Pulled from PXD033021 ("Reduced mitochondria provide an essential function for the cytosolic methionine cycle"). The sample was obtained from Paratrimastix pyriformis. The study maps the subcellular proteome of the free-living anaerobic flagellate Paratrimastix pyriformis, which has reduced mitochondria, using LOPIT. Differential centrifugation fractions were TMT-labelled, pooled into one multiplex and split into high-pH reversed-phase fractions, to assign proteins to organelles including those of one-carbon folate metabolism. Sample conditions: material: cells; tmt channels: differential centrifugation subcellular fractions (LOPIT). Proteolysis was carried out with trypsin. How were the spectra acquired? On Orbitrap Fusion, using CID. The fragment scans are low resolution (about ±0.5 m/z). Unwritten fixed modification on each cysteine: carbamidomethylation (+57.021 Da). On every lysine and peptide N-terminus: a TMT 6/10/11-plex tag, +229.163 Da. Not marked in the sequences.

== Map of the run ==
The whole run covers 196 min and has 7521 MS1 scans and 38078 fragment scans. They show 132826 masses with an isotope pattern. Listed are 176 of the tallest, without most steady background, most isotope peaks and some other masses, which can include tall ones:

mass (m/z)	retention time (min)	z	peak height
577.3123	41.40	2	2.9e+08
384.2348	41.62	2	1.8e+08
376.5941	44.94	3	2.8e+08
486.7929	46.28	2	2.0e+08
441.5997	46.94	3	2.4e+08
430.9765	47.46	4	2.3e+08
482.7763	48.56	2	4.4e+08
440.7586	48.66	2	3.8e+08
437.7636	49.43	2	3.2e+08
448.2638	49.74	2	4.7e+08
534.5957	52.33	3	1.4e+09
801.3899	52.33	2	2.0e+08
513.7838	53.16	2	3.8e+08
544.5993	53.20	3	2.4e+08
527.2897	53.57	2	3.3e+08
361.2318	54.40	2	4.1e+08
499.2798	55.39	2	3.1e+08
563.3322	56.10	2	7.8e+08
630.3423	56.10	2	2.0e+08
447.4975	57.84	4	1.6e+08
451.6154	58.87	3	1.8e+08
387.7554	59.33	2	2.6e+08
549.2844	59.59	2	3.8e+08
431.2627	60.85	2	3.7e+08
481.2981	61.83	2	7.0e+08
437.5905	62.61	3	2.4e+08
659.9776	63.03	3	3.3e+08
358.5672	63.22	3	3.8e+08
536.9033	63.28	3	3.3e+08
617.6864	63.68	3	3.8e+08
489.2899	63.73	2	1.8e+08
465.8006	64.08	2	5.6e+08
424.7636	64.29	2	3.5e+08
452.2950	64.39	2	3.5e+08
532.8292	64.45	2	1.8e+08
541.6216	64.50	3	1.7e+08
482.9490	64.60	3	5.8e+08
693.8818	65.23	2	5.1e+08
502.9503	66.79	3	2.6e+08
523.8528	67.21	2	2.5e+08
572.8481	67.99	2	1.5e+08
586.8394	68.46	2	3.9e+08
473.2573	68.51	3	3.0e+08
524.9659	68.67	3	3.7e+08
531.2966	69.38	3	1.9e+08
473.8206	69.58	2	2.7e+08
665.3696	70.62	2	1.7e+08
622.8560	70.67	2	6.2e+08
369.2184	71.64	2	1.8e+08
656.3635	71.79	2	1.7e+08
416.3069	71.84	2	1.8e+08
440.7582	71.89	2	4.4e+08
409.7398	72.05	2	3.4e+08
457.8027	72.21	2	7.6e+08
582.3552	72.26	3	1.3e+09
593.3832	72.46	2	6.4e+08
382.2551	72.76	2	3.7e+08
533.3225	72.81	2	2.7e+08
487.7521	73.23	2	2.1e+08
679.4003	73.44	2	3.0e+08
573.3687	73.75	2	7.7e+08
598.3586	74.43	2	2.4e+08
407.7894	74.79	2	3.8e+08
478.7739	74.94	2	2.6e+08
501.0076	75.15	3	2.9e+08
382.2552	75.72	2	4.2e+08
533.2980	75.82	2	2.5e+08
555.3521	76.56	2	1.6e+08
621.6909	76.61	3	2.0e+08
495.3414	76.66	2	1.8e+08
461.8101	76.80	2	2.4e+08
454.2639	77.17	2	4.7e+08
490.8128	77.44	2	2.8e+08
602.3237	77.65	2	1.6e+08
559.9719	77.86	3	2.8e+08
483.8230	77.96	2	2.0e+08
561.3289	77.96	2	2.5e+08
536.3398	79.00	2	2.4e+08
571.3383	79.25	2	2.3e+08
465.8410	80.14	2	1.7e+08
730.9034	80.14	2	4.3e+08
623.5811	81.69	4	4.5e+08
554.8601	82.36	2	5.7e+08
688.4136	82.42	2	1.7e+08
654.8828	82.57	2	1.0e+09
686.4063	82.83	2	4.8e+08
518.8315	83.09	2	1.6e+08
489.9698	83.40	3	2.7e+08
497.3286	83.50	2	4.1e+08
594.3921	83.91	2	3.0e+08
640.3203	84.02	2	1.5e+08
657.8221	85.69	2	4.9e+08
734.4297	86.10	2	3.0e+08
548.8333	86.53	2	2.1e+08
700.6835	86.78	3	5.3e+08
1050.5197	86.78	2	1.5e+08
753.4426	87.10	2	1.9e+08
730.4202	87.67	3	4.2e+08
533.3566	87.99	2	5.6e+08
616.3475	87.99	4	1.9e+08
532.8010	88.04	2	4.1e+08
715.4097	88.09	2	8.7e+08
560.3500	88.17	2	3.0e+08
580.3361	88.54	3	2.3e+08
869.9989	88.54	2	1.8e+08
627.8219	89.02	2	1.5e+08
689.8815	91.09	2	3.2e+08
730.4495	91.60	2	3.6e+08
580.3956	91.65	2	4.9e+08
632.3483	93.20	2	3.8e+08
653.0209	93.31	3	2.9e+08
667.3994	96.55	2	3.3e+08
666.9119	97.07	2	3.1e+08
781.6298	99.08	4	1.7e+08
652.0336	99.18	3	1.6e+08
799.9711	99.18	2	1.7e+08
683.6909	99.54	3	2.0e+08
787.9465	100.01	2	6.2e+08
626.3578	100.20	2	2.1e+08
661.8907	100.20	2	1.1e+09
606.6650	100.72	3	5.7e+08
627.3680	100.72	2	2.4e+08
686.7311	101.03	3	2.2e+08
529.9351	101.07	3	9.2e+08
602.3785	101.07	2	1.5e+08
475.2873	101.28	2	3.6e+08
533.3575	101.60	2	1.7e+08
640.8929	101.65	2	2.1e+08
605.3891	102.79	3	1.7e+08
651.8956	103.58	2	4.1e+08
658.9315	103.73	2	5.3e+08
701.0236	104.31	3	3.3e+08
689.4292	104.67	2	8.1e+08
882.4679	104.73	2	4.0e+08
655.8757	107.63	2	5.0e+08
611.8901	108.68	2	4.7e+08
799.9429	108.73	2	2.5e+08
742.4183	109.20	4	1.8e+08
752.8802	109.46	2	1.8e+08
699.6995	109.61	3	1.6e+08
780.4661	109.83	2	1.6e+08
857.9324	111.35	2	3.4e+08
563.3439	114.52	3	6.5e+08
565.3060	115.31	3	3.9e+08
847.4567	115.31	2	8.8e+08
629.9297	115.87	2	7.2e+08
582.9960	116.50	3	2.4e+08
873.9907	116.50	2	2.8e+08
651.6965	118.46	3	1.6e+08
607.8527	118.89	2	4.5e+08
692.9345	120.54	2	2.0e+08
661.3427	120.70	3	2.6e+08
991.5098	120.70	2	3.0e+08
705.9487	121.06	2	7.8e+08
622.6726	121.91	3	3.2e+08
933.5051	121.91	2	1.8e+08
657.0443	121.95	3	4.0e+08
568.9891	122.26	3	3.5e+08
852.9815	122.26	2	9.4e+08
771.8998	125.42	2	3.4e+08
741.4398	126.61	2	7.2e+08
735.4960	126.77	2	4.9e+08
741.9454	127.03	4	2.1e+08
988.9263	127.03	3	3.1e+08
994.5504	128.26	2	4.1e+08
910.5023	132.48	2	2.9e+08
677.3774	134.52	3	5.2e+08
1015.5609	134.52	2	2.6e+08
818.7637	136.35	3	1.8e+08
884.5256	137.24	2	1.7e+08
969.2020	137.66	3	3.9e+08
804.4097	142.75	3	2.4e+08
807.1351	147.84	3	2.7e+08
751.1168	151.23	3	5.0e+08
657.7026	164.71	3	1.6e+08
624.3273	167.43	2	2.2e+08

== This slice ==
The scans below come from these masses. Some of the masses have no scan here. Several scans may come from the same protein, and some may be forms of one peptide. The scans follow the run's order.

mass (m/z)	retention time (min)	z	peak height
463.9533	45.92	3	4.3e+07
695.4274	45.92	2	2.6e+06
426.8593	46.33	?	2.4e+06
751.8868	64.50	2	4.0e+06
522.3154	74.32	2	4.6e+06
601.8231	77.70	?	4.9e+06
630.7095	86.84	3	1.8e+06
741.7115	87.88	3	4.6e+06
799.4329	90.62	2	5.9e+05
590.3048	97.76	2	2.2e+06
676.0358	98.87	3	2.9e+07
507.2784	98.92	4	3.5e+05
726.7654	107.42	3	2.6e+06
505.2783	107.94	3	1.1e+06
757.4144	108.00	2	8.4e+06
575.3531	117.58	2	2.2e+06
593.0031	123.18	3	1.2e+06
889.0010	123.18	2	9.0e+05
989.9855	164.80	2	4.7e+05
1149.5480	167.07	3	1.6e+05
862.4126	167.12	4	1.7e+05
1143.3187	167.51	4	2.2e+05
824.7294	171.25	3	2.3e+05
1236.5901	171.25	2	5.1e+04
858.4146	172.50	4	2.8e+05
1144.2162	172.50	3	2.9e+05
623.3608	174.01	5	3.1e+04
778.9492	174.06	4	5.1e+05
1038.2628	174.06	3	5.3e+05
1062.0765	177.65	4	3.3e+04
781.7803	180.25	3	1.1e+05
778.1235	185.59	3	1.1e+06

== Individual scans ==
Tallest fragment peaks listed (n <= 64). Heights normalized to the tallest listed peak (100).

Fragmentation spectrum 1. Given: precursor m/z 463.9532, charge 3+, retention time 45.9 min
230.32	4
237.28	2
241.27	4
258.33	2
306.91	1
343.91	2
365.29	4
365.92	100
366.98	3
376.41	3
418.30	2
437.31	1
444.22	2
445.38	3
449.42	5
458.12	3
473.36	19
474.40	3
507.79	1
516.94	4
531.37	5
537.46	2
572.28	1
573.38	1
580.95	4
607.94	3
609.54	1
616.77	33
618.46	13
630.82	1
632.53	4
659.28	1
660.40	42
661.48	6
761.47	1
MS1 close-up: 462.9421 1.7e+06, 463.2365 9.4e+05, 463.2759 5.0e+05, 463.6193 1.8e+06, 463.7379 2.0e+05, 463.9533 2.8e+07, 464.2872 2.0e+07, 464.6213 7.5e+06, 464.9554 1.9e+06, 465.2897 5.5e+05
Annotated peaks: 365.92 [y4 2+] | 660.40 [b4] | 473.36 [y2] | 661.48 [b4 isotope] | 531.37 [b3] | 376.41 [y1] | 474.40 [y2 isotope] | 237.28 [y2 2+] | 537.46 [y7 2+] | 418.30 [b2] | 761.47 [b5]
Candidates:
1. STLETRPK [near certain]

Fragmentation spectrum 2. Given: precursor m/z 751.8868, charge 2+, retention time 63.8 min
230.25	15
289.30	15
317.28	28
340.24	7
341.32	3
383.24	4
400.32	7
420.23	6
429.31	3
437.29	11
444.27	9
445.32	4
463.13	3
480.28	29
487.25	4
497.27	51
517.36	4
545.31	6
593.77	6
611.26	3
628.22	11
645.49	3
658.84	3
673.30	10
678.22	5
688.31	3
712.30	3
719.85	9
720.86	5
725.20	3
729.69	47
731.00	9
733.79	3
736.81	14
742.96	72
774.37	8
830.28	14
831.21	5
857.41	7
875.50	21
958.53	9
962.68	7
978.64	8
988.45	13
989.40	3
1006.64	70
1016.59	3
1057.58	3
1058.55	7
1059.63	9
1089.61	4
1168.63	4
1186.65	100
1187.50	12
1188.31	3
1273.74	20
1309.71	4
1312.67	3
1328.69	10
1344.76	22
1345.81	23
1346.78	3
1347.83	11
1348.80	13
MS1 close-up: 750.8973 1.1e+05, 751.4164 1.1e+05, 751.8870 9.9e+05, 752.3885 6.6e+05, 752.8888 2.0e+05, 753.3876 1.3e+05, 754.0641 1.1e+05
Annotated peaks: 1186.65 [y10] | 742.96 [precursor-H2O 2+] | 1006.64 [b7] | 497.27 [y4] | 729.69 [y6] | 317.28 [b1] | 875.50 [b6] | 289.30 [a1] | 830.28 [y7] | 988.45 [b7-H2O] | 1187.50 [y10 isotope] | 628.22 [y5] | 673.30 [b4] | 1328.69 [b10] | 958.53 [y8] | 978.64 [a7] | 774.37 [b5] | 400.32 [y3] | 857.41 [b6-H2O] | 545.31 [b3] | 593.77 [y10 2+] | 831.21 [y7 isotope] | 1089.61 [y9] | 383.24 [y3-NH3] | 1168.63 [y10-H2O] | 517.36 [a3] | 712.30 [y6-NH3] | 645.49 [a4] | 611.26 [y5-NH3]
Candidates:
1. SPMQTTMPPQR [near certain]

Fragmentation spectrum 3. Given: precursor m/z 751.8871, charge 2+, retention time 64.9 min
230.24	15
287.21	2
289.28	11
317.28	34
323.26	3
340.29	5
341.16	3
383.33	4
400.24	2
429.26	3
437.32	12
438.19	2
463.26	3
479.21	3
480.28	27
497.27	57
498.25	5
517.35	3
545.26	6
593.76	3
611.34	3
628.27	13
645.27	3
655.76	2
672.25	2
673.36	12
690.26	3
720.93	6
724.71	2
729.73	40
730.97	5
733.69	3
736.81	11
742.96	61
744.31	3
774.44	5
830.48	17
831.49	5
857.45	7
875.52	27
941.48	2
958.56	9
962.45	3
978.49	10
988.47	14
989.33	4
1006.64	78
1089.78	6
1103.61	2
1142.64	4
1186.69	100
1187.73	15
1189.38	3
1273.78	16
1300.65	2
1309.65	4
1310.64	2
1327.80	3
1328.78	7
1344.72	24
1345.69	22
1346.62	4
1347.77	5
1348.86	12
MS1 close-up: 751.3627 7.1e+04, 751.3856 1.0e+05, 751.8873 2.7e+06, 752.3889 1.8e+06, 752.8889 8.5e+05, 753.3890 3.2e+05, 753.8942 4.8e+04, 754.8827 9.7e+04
The same precursor as scan 2. The peaks in common include that scan's y3, y4, y5, y6, y7, y8, y9 and y10.
Annotated peaks: 1186.69 [y10] | 1006.64 [b7] | 742.96 [precursor-H2O 2+] | 497.27 [y4] | 729.73 [y6] | 317.28 [b1] | 875.52 [b6] | 830.48 [y7] | 1187.73 [y10 isotope] | 988.47 [b7-H2O] | 628.27 [y5] | 673.36 [b4] | 289.28 [a1] | 978.49 [a7] | 958.56 [y8] | 857.45 [b6-H2O] | 1328.78 [b10] | 1089.78 [y9] | 774.44 [b5] | 498.25 [y4 isotope] | 831.49 [y7 isotope] | 989.33 [b7-H2O isotope] | 383.33 [y3-NH3] | 517.35 [a3] | 611.34 [y5-NH3] | 400.24 [y3] | 1103.61 [b8] | 941.48 [y8-NH3]
Candidates:
1. SPMQTTMPPQR [near certain]

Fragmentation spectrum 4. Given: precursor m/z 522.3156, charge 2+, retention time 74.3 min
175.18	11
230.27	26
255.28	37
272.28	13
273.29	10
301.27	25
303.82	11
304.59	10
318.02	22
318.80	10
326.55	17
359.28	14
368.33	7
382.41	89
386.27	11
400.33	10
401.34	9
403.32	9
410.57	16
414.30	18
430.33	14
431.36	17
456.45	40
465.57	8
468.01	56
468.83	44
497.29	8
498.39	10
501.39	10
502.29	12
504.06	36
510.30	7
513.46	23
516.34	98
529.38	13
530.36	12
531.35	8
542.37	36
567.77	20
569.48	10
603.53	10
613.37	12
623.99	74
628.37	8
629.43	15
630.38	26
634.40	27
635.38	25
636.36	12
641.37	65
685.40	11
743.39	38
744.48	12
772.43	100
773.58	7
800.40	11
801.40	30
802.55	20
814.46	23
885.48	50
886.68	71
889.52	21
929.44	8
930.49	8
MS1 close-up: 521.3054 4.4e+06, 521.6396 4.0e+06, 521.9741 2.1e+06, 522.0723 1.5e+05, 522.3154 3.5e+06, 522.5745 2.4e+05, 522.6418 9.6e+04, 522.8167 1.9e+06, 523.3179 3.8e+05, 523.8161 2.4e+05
Annotated peaks: 772.43 [b5] | 641.37 [b4] | 743.39 [y6] | 542.37 [b3] | 630.38 [y5] | 301.27 [b1] | 513.46 [precursor-H2O 2+] | 414.30 [b2] | 272.28 [y2] | 744.48 [y6 isotope] | 613.37 [a4 or y5-NH3] | 502.29 [y4] | 386.27 [a2] | 175.18 [y1] | 403.32 [y3] | 773.58 [b5 isotope]
Candidates:
1. ALQVMPR [near certain]

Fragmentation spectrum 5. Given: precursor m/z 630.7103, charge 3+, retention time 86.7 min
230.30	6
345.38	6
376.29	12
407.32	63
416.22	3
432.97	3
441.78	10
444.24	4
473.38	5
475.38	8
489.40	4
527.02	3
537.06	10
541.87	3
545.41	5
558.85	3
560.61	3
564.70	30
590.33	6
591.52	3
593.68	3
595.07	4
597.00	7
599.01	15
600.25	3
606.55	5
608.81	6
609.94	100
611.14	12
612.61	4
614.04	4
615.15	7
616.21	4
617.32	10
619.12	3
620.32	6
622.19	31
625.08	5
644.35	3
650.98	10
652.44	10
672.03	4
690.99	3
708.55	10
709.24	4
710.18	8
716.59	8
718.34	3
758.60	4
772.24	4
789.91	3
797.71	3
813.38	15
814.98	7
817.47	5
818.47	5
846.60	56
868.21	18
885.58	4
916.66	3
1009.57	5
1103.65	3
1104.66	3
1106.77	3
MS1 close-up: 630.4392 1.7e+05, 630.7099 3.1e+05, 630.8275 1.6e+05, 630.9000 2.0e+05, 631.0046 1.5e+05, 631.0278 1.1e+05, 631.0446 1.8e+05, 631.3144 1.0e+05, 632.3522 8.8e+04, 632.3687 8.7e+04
Annotated peaks: 813.38 [b3-NH3] | 376.29 [y1] | 708.55 [b8 2+] | 650.98 [b7 2+] | 537.06 [b5 2+] | 475.38 [y2] | 590.33 [y3] | 591.52 [y3 isotope]
Candidates:
1. QDKLELDDVK [near certain]

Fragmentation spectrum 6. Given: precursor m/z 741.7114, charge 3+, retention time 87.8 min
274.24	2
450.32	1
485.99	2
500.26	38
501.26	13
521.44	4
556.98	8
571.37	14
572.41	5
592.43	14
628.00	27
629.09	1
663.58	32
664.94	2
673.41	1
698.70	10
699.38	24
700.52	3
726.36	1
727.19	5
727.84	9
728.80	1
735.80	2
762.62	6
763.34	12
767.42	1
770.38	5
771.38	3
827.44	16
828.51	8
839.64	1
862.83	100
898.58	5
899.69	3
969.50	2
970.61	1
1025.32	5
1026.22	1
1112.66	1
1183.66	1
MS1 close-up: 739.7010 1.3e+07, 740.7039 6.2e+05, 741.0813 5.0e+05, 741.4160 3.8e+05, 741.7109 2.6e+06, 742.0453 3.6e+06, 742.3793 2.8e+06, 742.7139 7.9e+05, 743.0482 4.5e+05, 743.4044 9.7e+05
Annotated peaks: 862.83 [b17 2+] | 500.26 [y4] | 663.58 [b12 2+] | 628.00 [b11 2+] | 699.38 [y6] | 827.44 [y8] | 571.37 [y5] | 592.43 [b10 2+] | 501.26 [y4 isotope] | 763.34 [b15 2+] | 698.70 [b13 2+] | 727.84 [y16 2+ or b14 2+] | 828.51 [y8 isotope] | 572.41 [y5 isotope] | 898.58 [y9] | 899.69 [y9 isotope] | 700.52 [y6 isotope] | 274.24 [y2] | 735.80 [precursor-H2O 3+] | 969.50 [y10] | 1183.66 [b10]
Candidates:
1. EPQADEAAAAAAAGAQAPEVR [near certain]

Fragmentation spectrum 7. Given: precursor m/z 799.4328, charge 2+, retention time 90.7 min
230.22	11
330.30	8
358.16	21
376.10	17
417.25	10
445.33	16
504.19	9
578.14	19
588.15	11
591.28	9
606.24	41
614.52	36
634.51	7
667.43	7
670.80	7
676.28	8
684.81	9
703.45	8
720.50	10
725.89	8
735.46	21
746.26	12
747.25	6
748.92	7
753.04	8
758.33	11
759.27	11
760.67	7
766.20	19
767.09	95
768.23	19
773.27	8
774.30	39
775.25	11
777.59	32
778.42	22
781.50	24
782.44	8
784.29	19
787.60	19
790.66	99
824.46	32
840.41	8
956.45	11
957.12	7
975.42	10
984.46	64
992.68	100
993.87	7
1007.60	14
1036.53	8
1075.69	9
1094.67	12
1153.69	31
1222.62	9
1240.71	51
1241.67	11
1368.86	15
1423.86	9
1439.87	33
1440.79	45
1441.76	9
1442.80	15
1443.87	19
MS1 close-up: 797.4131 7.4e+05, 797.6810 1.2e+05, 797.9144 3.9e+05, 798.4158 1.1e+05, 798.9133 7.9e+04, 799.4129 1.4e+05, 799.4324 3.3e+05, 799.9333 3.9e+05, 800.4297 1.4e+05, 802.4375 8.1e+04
Annotated peaks: none made
Candidates: no reliable match

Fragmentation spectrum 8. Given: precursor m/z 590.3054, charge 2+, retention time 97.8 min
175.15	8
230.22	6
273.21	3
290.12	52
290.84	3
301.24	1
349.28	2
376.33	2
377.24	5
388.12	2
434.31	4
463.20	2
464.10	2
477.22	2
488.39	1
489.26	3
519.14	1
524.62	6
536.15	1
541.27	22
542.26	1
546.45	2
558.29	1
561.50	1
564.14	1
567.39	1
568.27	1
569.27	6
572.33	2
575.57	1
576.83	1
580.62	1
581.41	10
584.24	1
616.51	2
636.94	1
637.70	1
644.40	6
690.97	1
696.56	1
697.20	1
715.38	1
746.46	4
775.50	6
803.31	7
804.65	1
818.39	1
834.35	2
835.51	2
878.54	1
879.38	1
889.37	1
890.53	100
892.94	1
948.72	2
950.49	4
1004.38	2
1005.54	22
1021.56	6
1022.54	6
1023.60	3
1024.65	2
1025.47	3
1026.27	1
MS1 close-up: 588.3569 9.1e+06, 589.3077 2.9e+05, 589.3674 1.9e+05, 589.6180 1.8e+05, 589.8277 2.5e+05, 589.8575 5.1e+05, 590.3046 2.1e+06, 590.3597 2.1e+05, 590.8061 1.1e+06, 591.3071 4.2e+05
Annotated peaks: 890.53 [b6] | 290.12 [y2] | 1005.54 [b7] | 581.41 [precursor-H2O 2+] | 175.15 [y1] | 803.31 [y7] | 644.40 [b4] | 775.50 [b5] | 377.24 [b1] | 746.46 [y6] | 434.31 [b2] | 273.21 [y2-NH3] | 616.51 [a4] | 388.12 [y3-NH3]
Candidates:
1. FGPLMDDR [near certain]

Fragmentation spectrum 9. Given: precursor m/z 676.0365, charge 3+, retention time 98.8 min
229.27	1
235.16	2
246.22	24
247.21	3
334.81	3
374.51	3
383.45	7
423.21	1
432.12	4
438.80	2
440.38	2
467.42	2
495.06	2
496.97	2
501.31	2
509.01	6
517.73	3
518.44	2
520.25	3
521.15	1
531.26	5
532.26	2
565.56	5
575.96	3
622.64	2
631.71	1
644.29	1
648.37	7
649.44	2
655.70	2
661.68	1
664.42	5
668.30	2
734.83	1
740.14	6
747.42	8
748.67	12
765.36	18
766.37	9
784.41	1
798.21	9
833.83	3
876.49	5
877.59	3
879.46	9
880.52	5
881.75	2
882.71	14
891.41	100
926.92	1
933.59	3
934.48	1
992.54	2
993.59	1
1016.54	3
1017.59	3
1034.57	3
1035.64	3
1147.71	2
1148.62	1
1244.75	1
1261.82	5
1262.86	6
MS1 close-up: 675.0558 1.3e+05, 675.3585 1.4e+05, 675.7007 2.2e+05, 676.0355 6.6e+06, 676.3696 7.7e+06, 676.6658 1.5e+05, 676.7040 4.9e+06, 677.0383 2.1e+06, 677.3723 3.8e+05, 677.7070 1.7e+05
Annotated peaks: 891.41 [b15 2+] | 246.22 [y2] | 765.36 [y7] | 882.71 [b15-NH3 2+] | 748.67 [b12 2+] | 798.21 [b13 2+] | 879.46 [y8] | 766.37 [y7 isotope] | 747.42 [b5] | 648.37 [b4] | 531.26 [y5] | 876.49 [b6] | 880.52 [y8 isotope] | 1261.82 [b10] | 432.12 [y4] | 877.59 [b6 isotope] | 575.96 [y11 2+] | 1034.57 [b8] | 1016.54 [b8-H2O] | 517.73 [b8 2+] | 334.81 [y6 2+] | 933.59 [b7] | 649.44 [b4 isotope] | 501.31 [b3] | 668.30 [y6] | 532.26 [y5 isotope] | 992.54 [y9] | 993.59 [y9 isotope] | 934.48 [b7 isotope]
Candidates:
1. TGLFVEGTLNPHVADAR [near certain]

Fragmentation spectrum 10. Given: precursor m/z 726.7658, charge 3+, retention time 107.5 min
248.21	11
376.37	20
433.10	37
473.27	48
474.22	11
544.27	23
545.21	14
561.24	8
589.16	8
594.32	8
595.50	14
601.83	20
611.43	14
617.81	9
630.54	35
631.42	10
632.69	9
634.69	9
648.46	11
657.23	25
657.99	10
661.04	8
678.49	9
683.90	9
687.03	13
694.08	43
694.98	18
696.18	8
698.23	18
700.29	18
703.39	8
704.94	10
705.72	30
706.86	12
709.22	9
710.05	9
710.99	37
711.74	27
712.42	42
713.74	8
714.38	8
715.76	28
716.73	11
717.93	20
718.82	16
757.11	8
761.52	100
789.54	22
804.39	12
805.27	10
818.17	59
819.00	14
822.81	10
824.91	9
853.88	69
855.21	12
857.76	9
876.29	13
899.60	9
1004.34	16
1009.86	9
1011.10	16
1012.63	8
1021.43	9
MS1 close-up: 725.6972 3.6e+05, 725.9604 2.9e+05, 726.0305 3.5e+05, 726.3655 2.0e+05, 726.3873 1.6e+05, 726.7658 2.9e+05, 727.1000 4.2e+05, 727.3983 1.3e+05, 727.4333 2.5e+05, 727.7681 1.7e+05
Annotated peaks: 761.52 [b9 2+] | 853.88 [b11 2+] | 818.17 [b10 2+] | 473.27 [y2] | 630.54 [b7 2+] | 711.74 [b8 2+] | 657.23 [y4] | 544.27 [y3] | 376.37 [y1] | 474.22 [y2 isotope]
Candidates:
1. DLKPSMEYVIAPK [very likely]

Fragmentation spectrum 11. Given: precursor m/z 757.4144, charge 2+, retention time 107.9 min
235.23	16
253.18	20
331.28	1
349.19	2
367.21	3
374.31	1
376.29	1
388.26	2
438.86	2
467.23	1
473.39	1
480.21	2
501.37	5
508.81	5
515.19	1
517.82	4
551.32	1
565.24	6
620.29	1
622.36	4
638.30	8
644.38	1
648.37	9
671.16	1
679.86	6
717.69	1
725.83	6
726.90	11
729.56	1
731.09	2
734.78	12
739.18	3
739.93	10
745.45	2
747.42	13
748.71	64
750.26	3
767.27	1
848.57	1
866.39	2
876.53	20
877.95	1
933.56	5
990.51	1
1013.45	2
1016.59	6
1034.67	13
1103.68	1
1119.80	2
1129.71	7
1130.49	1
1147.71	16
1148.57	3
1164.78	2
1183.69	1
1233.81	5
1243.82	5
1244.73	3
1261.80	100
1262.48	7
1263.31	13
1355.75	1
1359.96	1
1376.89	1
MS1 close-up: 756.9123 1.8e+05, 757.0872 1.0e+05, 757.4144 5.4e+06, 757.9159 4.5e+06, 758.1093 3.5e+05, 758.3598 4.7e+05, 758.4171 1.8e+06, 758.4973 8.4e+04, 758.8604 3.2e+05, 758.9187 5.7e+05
Against scan 9, this peptide measures about 512.27 Da lighter. The peaks in common include that scan's b3, b4, b5, b6, b7, b8 and b10. Shifted by that mass: that scan's y7 to 253.18 (y2 here), y8 to 367.21 (y3 here).
Annotated peaks: 1261.80 [b10] | 748.71 [precursor-H2O 2+] | 876.53 [b6] | 253.18 [y2] | 1147.71 [b9] | 235.23 [y2-H2O] | 747.42 [b5] | 1034.67 [b8] | 648.37 [b4] | 638.30 [y6] | 1129.71 [b9-H2O] | 1016.59 [b8-H2O] | 1233.81 [a10] | 933.56 [b7] | 1243.82 [b10-H2O] | 501.37 [b3] | 1148.57 [b9 isotope] | 367.21 [y3] | 1013.45 [y9] | 866.39 [y8]
Candidates:
1. TGLFVEGTLNPH [near certain]

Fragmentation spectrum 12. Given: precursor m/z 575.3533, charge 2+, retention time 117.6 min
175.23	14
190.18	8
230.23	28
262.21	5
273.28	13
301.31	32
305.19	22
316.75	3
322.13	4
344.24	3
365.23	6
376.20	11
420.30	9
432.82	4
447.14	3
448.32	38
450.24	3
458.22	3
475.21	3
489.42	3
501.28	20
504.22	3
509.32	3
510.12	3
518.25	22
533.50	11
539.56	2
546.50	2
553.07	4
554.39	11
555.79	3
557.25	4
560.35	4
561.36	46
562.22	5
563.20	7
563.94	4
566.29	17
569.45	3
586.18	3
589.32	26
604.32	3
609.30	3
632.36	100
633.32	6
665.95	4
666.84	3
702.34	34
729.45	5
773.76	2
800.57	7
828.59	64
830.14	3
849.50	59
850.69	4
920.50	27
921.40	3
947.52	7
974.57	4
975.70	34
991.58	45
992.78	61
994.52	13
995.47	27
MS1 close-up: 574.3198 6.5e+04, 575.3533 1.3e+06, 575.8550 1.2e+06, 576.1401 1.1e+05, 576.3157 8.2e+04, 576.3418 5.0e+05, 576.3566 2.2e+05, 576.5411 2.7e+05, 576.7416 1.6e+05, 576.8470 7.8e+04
Annotated peaks: 632.36 [b4] | 828.59 [b6] | 849.50 [y7] | 561.36 [b3] | 448.32 [b2] | 975.70 [b7] | 702.34 [y6] | 301.31 [b1] | 589.32 [y5] | 305.19 [y2-NH3] | 518.25 [y4] | 501.28 [y4-NH3] | 566.29 [precursor-H2O 2+] | 175.23 [y1] | 273.28 [a1] | 533.50 [a3] | 420.30 [a2] | 800.57 [a6] | 633.32 [b4 isotope] | 729.45 [b5] | 562.22 [b3 isotope] | 322.13 [y2] | 850.69 [y7 isotope]
Candidates:
1. AFLAPVFR [near certain]

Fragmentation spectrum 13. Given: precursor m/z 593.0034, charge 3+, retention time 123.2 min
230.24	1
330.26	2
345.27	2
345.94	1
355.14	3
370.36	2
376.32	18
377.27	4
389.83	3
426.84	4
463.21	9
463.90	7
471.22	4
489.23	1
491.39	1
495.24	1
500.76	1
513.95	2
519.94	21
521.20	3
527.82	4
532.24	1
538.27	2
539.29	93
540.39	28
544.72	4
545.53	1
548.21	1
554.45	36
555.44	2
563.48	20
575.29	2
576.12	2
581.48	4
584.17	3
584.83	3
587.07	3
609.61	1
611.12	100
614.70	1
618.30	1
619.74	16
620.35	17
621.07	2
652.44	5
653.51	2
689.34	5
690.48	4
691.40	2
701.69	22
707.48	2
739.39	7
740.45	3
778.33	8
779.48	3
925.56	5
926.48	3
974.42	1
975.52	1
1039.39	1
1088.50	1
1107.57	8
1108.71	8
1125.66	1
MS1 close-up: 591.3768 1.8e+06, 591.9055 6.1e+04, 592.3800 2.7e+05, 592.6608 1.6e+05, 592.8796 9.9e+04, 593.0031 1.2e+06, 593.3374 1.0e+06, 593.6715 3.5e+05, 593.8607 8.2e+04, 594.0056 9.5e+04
Annotated peaks: 611.12 [b9-H2O 2+] | 539.29 [y2] | 554.45 [b8-H2O 2+] | 540.39 [y2 isotope] | 701.69 [b10 2+] | 519.94 [b7 2+] | 563.48 [b8 2+] | 376.32 [y1] | 619.74 [b9 2+] | 463.21 [b6 2+] | 1107.57 [b8-H2O] | 778.33 [b5] | 739.39 [y4] | 689.34 [b4-H2O] | 652.44 [y3] | 925.56 [b6] | 377.27 [y1 isotope] | 426.84 [y5 2+] | 779.48 [b5 isotope] | 740.45 [y4 isotope] | 389.83 [b5 2+] | 587.07 [precursor-H2O 3+] | 521.20 [y2-H2O] | 926.48 [b6 isotope] | 707.48 [b4] | 370.36 [y4 2+] | 653.51 [y3 isotope]
Candidates:
1. YAENAFLSIYK [near certain]

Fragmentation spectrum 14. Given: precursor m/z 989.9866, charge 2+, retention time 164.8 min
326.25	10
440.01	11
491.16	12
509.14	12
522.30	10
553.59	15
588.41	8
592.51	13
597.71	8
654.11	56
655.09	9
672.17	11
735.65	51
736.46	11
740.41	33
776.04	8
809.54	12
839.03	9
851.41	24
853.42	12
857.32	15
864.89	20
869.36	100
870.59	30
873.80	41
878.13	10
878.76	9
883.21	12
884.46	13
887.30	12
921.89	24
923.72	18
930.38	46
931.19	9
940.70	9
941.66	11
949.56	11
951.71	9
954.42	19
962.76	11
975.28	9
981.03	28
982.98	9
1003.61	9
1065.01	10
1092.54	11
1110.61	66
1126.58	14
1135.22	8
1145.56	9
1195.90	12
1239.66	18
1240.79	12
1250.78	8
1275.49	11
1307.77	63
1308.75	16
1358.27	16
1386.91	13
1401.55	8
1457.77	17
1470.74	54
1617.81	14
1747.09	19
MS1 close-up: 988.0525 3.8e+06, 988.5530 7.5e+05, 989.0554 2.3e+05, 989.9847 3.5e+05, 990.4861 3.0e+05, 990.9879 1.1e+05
Annotated peaks: 869.36 [b5] | 1110.61 [y9] | 1307.77 [b9] | 1470.74 [b10] | 740.41 [b4] | 981.03 [precursor-H2O 2+] | 851.41 [b5-H2O] | 1239.66 [y10] | 1457.77 [y12] | 1308.75 [b9 isotope] | 1617.81 [b11] | 1240.79 [y10 isotope] | 522.30 [b2]
Candidates:
1. EYAFEPNNLYFELT [near certain]

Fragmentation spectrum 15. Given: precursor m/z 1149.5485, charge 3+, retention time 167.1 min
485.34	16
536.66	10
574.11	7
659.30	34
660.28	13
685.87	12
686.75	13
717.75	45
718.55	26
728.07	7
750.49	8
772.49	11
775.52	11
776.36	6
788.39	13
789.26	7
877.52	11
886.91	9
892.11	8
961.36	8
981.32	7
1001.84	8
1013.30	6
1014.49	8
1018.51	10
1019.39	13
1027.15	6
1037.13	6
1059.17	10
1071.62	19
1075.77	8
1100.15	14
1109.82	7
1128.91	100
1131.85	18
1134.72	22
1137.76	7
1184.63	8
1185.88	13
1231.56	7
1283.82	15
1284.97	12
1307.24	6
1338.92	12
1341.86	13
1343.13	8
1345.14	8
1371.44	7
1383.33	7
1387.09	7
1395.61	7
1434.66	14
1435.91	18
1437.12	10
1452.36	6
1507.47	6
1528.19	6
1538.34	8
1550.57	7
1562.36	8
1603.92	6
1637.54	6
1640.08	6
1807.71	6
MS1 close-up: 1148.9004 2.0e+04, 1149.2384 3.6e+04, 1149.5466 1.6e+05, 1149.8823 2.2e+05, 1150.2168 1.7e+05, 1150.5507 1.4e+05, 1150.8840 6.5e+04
Annotated peaks: 717.75 [y12 2+] | 659.30 [y5] | 1071.62 [b9] | 1131.85 [y19 2+] | 485.34 [b3] | 1283.82 [b11] | 1434.66 [y12] | 788.39 [y6] | 660.28 [y5 isotope] | 1284.97 [b11 isotope] | 772.49 [b6] | 775.52 [y13 2+] | 1018.51 [y8] | 961.36 [y16 2+] | 1014.49 [b8] | 1538.34 [y27 2+] | 1184.63 [b10] | 1395.61 [y24 2+] | 789.26 [y6 isotope] | 1640.08 [b14] | 1807.71 [y15]
Candidates:
1. AALATDLEGLVGWLEEDPGM(ox)DTEEPYHSR [near certain]

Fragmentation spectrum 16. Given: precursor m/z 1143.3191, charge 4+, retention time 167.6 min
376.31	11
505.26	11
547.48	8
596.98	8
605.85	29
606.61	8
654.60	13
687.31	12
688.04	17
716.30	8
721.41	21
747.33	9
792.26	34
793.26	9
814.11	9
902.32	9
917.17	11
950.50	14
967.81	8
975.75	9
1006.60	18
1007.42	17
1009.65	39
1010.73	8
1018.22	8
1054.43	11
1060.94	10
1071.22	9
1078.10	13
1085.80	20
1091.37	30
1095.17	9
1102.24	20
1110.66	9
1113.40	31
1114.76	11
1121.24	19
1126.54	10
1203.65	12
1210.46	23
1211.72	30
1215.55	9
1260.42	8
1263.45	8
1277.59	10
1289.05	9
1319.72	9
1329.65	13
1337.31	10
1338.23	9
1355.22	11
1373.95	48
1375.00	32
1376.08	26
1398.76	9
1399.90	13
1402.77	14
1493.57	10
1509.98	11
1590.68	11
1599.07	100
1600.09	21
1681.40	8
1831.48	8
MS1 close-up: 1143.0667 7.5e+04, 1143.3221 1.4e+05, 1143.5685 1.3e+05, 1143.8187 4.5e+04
Annotated peaks: 1373.95 [b11] | 792.26 [y5] | 1375.00 [b11 isotope] | 1210.46 [b10] | 721.41 [y4] | 1006.60 [y16 2+] | 1399.90 [y24 2+] | 1590.68 [y13-NH3] | 376.31 [y1] | 505.26 [y2] | 1509.98 [b27 2+] | 793.26 [y5 isotope] | 1071.22 [b19 2+] | 547.48 [b3] | 1263.45 [y9]
Candidates:
1. VAFTAYGSLAYPNGEPASDVVM(ox)ALYQGSSLQDEVATDEK as its M+2 isotope [likely]
2. VAFTAYGSLAYPN(deam)GEPASDVVM(ox)ALYQGSSLQDEVATDEK as its M+1 isotope [long shot]
A deamidated peptide is hard to tell from a heavier isotope of the unmodified one.

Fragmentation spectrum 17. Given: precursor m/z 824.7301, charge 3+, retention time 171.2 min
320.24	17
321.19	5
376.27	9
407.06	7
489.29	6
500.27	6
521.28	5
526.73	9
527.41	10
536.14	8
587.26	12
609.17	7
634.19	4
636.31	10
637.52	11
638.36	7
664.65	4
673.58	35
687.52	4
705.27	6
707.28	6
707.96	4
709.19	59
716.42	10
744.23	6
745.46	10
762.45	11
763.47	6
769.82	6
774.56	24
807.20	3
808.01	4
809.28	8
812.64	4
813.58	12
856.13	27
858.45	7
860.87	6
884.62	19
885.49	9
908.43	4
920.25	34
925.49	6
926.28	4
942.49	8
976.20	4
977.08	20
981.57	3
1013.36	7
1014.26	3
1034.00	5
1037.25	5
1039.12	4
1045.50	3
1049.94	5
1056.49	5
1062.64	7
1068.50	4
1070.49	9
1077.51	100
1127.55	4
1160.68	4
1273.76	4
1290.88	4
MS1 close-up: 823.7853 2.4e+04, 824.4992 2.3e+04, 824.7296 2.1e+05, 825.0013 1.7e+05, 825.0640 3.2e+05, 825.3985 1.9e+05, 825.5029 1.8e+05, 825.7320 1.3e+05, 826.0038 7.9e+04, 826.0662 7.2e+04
Annotated peaks: 1077.51 [b20 2+] | 709.19 [b13 2+] | 673.58 [b12 2+] | 920.25 [b17 2+] | 856.13 [b15 2+] | 774.56 [b14 2+] | 884.62 [b16 2+] | 320.24 [y3] | 813.58 [a6] | 762.45 [y8] | 745.46 [y8-NH3] | 1070.49 [b9] | 536.14 [b9 2+] | 500.27 [b3] | 925.49 [y9] | 705.27 [y7] | 763.47 [y8 isotope] | 1056.49 [y10] | 521.28 [y5] | 908.43 [y9-NH3] | 1127.55 [y11] | 981.57 [b8-H2O]
Candidates:
1. GVNPDEASAFGAAMYGALNSPGF [very likely]

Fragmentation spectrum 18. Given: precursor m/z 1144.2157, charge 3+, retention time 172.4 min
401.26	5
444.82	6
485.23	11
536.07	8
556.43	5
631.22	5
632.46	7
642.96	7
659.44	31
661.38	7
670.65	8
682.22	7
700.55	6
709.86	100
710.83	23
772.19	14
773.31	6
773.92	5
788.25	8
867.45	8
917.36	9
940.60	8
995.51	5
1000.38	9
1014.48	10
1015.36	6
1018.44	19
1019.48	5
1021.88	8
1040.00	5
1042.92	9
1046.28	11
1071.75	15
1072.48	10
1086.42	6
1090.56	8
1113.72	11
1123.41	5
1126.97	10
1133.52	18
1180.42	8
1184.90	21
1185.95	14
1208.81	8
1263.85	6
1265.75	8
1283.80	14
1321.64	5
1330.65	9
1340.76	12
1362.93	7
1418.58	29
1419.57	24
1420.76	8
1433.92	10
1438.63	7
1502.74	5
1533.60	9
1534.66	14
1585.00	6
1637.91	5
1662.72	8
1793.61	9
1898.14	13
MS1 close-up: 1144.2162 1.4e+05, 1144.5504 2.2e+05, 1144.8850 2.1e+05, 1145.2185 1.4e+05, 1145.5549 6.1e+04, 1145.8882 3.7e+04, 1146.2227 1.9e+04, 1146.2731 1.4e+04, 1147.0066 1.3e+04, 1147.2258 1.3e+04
Relative to scan 15, this peptide measures about 16.00 Da lighter. Shared peaks include scan 15's b6, b8, b9, b10, b11, y5, y6 and y8. Shifted by that mass, divided by the ion's charge: scan 15's y12 to 1418.58, y12 2+ to 709.86.
Annotated peaks: 709.86 [y12 2+] | 659.44 [y5] | 1418.58 [y12] | 1419.57 [y12 isotope] | 1184.90 [b10] | 1018.44 [y8] | 1133.52 [y9] | 1071.75 [b9] | 1185.95 [b10 isotope] | 772.19 [b6] | 1283.80 [b11] | 1898.14 [b16] | 1340.76 [b12] | 485.23 [b3] | 1046.28 [y17 2+] | 1014.48 [b8] | 917.36 [y7] | 1000.38 [y8-H2O] | 1533.60 [y13] | 867.45 [b7-H2O] | 788.25 [y6] | 940.60 [b16-H2O 2+] | 1265.75 [b11-H2O] | 1662.72 [y14] | 1180.42 [y20 2+] | 661.38 [y11 2+] | 1438.63 [y25 2+] | 773.31 [b6 isotope] | 1015.36 [b8 isotope] | 1019.48 [y8 isotope] | 1321.64 [y11] | 556.43 [b4]
Candidates:
1. AALATDLEGLVGWLEEDPGMDTEEPYHSR [near certain]

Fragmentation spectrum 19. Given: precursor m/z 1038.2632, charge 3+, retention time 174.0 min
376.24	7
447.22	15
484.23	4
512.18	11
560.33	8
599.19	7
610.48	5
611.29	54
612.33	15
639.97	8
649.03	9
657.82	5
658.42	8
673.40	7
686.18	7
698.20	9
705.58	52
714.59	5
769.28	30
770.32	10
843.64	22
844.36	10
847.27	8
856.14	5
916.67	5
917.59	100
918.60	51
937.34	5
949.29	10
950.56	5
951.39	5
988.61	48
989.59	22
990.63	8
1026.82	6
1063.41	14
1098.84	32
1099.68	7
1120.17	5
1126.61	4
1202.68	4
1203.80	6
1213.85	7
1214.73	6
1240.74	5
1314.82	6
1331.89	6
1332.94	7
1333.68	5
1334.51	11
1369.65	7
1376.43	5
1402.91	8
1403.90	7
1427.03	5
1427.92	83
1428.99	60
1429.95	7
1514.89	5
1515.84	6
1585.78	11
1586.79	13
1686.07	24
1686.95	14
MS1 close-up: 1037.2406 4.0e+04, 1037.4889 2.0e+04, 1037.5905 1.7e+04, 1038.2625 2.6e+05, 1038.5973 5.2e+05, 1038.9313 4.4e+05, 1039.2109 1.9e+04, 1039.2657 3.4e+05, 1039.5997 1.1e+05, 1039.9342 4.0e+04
Annotated peaks: 917.59 [y6] | 1427.92 [b11] | 1428.99 [b11 isotope] | 611.29 [b4] | 918.60 [y6 isotope] | 988.61 [y7] | 1098.84 [b19 2+] | 1686.07 [y14] | 843.64 [y14 2+] | 989.59 [y7 isotope] | 447.22 [y2] | 612.33 [b4 isotope] | 1686.95 [y14 isotope] | 1063.41 [b18 2+] | 512.18 [b3] | 949.29 [b7] | 560.33 [y3] | 847.27 [b14-H2O 2+] | 1402.91 [y11] | 673.40 [y4] | 1403.90 [y11 isotope] | 376.24 [y1] | 1331.89 [y10] | 1333.68 [b23 2+] | 856.14 [b14 2+] | 1376.43 [y24-H2O 2+] | 950.56 [y16 2+] | 484.23 [a3] | 1202.68 [y9]
Candidates:
1. NPAVPLQTYTIPSVAEDVAPFLIAK [near certain]

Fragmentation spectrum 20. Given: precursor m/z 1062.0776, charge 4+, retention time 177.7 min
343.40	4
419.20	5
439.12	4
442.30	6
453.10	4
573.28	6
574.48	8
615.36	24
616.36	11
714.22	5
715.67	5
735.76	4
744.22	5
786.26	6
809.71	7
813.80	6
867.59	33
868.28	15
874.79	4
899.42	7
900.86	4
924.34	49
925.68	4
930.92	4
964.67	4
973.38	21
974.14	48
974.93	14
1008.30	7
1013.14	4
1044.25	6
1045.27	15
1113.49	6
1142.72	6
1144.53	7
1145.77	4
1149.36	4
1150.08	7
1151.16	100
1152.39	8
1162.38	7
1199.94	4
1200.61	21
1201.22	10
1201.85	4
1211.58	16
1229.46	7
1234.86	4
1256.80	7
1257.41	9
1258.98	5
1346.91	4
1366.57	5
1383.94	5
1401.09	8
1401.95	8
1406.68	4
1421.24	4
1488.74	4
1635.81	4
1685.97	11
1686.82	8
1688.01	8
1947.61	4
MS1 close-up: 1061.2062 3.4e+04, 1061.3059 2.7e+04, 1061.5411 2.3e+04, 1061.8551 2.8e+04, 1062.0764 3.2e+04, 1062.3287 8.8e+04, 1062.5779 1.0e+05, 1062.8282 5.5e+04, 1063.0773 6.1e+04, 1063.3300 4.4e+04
Annotated peaks: 924.34 [b15 2+] | 867.59 [b14 2+] | 615.36 [y4] | 973.38 [b16 2+] | 1200.61 [y22 2+] | 616.36 [y4 isotope] | 899.42 [y7] | 1256.80 [y23 2+] | 442.30 [b2] | 573.28 [b3] | 343.40 [b1]
Candidates:
1. LVMPSNDVSDLSM(ox)VLVPTPTYGEIAGTLTVNAVPAAK [very likely]
2. LVM(ox)PSNDVSDLSMVLVPTPTYGEIAGTLTVNAVPAAK [long shot]
Positional isomers that this scan does not fully resolve.

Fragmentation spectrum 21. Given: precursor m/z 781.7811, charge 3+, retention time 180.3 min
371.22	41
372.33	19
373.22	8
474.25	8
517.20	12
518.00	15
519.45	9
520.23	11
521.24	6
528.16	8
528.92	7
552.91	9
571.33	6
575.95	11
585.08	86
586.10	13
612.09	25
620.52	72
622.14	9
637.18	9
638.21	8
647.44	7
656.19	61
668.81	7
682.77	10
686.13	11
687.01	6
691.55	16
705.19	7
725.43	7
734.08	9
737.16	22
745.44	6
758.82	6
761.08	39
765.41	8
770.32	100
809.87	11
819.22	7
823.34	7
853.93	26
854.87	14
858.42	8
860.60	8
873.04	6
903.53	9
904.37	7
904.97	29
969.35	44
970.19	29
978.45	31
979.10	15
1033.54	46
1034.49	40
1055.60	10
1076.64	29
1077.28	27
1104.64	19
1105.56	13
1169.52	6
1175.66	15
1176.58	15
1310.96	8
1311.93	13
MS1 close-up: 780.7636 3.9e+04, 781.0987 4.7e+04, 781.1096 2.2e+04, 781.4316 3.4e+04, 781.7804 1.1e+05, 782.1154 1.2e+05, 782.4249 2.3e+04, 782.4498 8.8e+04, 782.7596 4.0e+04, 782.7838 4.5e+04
Annotated peaks: 585.08 [b9 2+] | 620.52 [b10 2+] | 656.19 [b11 2+] | 1033.54 [y8] | 761.08 [b13 2+] | 853.93 [b14 2+] | 1104.64 [y9] | 1175.66 [y10] | 1105.56 [y9 isotope] | 517.20 [y8 2+] | 809.87 [y14 2+] | 575.95 [b9-H2O 2+] | 1055.60 [b8] | 637.18 [y5] | 552.91 [y9 2+] | 474.25 [y4] | 1310.96 [b11] | 725.43 [b5] | 823.34 [y6]
Candidates:
1. VIGLLDTNLAAPLWYGLER [near certain]

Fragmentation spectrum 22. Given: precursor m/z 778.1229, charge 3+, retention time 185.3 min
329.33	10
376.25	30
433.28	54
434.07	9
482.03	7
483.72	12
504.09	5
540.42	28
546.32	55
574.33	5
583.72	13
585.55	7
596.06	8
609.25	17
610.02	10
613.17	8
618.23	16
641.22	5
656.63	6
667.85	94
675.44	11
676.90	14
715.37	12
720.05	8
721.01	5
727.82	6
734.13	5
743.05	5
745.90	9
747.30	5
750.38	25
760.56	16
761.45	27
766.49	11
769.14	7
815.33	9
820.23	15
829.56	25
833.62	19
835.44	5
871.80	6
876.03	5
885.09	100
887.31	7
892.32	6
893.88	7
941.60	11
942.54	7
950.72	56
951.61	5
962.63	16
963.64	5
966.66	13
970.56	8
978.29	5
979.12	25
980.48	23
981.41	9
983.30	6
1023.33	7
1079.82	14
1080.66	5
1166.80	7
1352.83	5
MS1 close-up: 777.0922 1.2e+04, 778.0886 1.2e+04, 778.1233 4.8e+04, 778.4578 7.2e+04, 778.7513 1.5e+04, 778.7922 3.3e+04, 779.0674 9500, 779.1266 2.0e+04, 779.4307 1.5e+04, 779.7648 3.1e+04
Annotated peaks: 885.09 [b15-H2O 2+] | 667.85 [b11-H2O 2+] | 950.72 [b16 2+] | 546.32 [y3] | 433.28 [y2] | 376.25 [y1] | 540.42 [y8 2+ or b8 2+] | 750.38 [b12 2+] | 979.12 [b17 2+] | 829.56 [b14 2+] | 980.48 [y7] | 833.62 [y6] | 962.63 [y7-H2O] | 676.90 [b11 2+] | 1079.82 [b8 or y8] | 583.72 [y9 2+ or b9 2+] | 966.66 [b7] | 675.44 [y4] | 941.60 [b16-H2O 2+] | 329.33 [b1] | 981.41 [y7 isotope] | 1352.83 [b11] | 835.44 [b6-H2O]
Candidates:
1. VPAVQEILSSVFGTELGK [near certain]

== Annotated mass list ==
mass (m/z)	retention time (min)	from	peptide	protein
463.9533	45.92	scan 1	STLETRPK	Nodal modulator 3 (A0ABQ8UQM5)
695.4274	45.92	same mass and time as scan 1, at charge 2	STLETRPK	Nodal modulator 3 (A0ABQ8UQM5)
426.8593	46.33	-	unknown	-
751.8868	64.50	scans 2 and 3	SPMQTTMPPQR	Nodal modulator 3 (A0ABQ8UQM5)
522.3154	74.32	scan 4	ALQVMPR	Hypoxia up-regulated protein 1 (A0ABQ8UYX5)
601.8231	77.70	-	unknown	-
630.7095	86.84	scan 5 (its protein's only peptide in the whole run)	QDKLELDDVK	TATA binding protein associated factor 21kDa subunit (A0ABQ8USX5) (rests on one peptide)
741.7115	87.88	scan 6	EPQADEAAAAAAAGAQAPEVR	Hypoxia up-regulated protein 1 (A0ABQ8UYX5)
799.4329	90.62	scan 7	unknown	-
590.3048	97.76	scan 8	FGPLMDDR	Nodal modulator 3 (A0ABQ8UQM5)
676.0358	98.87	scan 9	TGLFVEGTLNPHVADAR	Nodal modulator 3 (A0ABQ8UQM5)
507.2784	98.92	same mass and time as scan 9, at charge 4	TGLFVEGTLNPHVADAR	Nodal modulator 3 (A0ABQ8UQM5)
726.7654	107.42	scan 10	DLKPSMEYVIAPK	Nodal modulator 3 (A0ABQ8UQM5)
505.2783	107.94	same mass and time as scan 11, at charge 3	TGLFVEGTLNPH	Nodal modulator 3 (A0ABQ8UQM5)
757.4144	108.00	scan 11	TGLFVEGTLNPH	Nodal modulator 3 (A0ABQ8UQM5)
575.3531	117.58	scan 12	AFLAPVFR	Nodal modulator 3 (A0ABQ8UQM5)
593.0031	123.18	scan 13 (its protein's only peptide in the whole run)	YAENAFLSIYK	CCAAT-displacement protein alternatively spliced product (A0ABQ9YMU6) (rests on one peptide)
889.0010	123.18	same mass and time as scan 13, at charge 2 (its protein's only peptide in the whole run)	YAENAFLSIYK	CCAAT-displacement protein alternatively spliced product (A0ABQ9YMU6) (rests on one peptide)
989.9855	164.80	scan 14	EYAFEPNNLYFELT	Nodal modulator 3 (A0ABQ8UQM5)
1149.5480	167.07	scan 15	AALATDLEGLVGWLEEDPGM(ox)DTEEPYHSR	Hypoxia up-regulated protein 1 (A0ABQ8UYX5)
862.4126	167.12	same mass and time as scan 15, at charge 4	AALATDLEGLVGWLEEDPGM(ox)DTEEPYHSR	Hypoxia up-regulated protein 1 (A0ABQ8UYX5)
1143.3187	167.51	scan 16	VAFTAYGSLAYPNGEPASDVVM(ox)ALYQGSSLQDEVATDEK as its M+2 isotope (uncertain)	Nodal modulator 3 (A0ABQ8UQM5)
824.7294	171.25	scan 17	GVNPDEASAFGAAMYGALNSPGF	Hypoxia up-regulated protein 1 (A0ABQ8UYX5)
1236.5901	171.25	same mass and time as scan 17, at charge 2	GVNPDEASAFGAAMYGALNSPGF	Hypoxia up-regulated protein 1 (A0ABQ8UYX5)
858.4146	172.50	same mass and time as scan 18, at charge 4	AALATDLEGLVGWLEEDPGMDTEEPYHSR	Hypoxia up-regulated protein 1 (A0ABQ8UYX5)
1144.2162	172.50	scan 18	AALATDLEGLVGWLEEDPGMDTEEPYHSR	Hypoxia up-regulated protein 1 (A0ABQ8UYX5)
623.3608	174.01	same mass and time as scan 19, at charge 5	NPAVPLQTYTIPSVAEDVAPFLIAK	Nodal modulator 3 (A0ABQ8UQM5)
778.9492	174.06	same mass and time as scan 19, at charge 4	NPAVPLQTYTIPSVAEDVAPFLIAK	Nodal modulator 3 (A0ABQ8UQM5)
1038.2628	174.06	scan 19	NPAVPLQTYTIPSVAEDVAPFLIAK	Nodal modulator 3 (A0ABQ8UQM5)
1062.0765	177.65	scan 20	LVMPSNDVSDLSM(ox)VLVPTPTYGEIAGTLTVNAVPAAK (site uncertain)	Nodal modulator 3 (A0ABQ8UQM5)
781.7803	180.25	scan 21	VIGLLDTNLAAPLWYGLER	Hypoxia up-regulated protein 1 (A0ABQ8UYX5)
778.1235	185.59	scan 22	VPAVQEILSSVFGTELGK	Hypoxia up-regulated protein 1 (A0ABQ8UYX5)

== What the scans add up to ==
- Scans 1, 2, 3, 8, 9, 10, 11, 12, 14, 16, 19 and 20: 11 peptides of Nodal modulator 3 (PAPYR_3891, A0ABQ8UQM5). These scans cover residues 752-768, 796-803, 892-905, 919-957, 964-987, 989-1025, 1040-1064, 1153-1160 and 1168-1175 of its 1213 residues.
- Scans 4, 6, 15, 17, 18, 21 and 22: 6 peptides of Hypoxia up-regulated protein 1 (PAPYR_1674, A0ABQ8UYX5). These scans cover residues 204-222, 452-492, 496-502, 729-749 and 843-871 of its 1278 residues.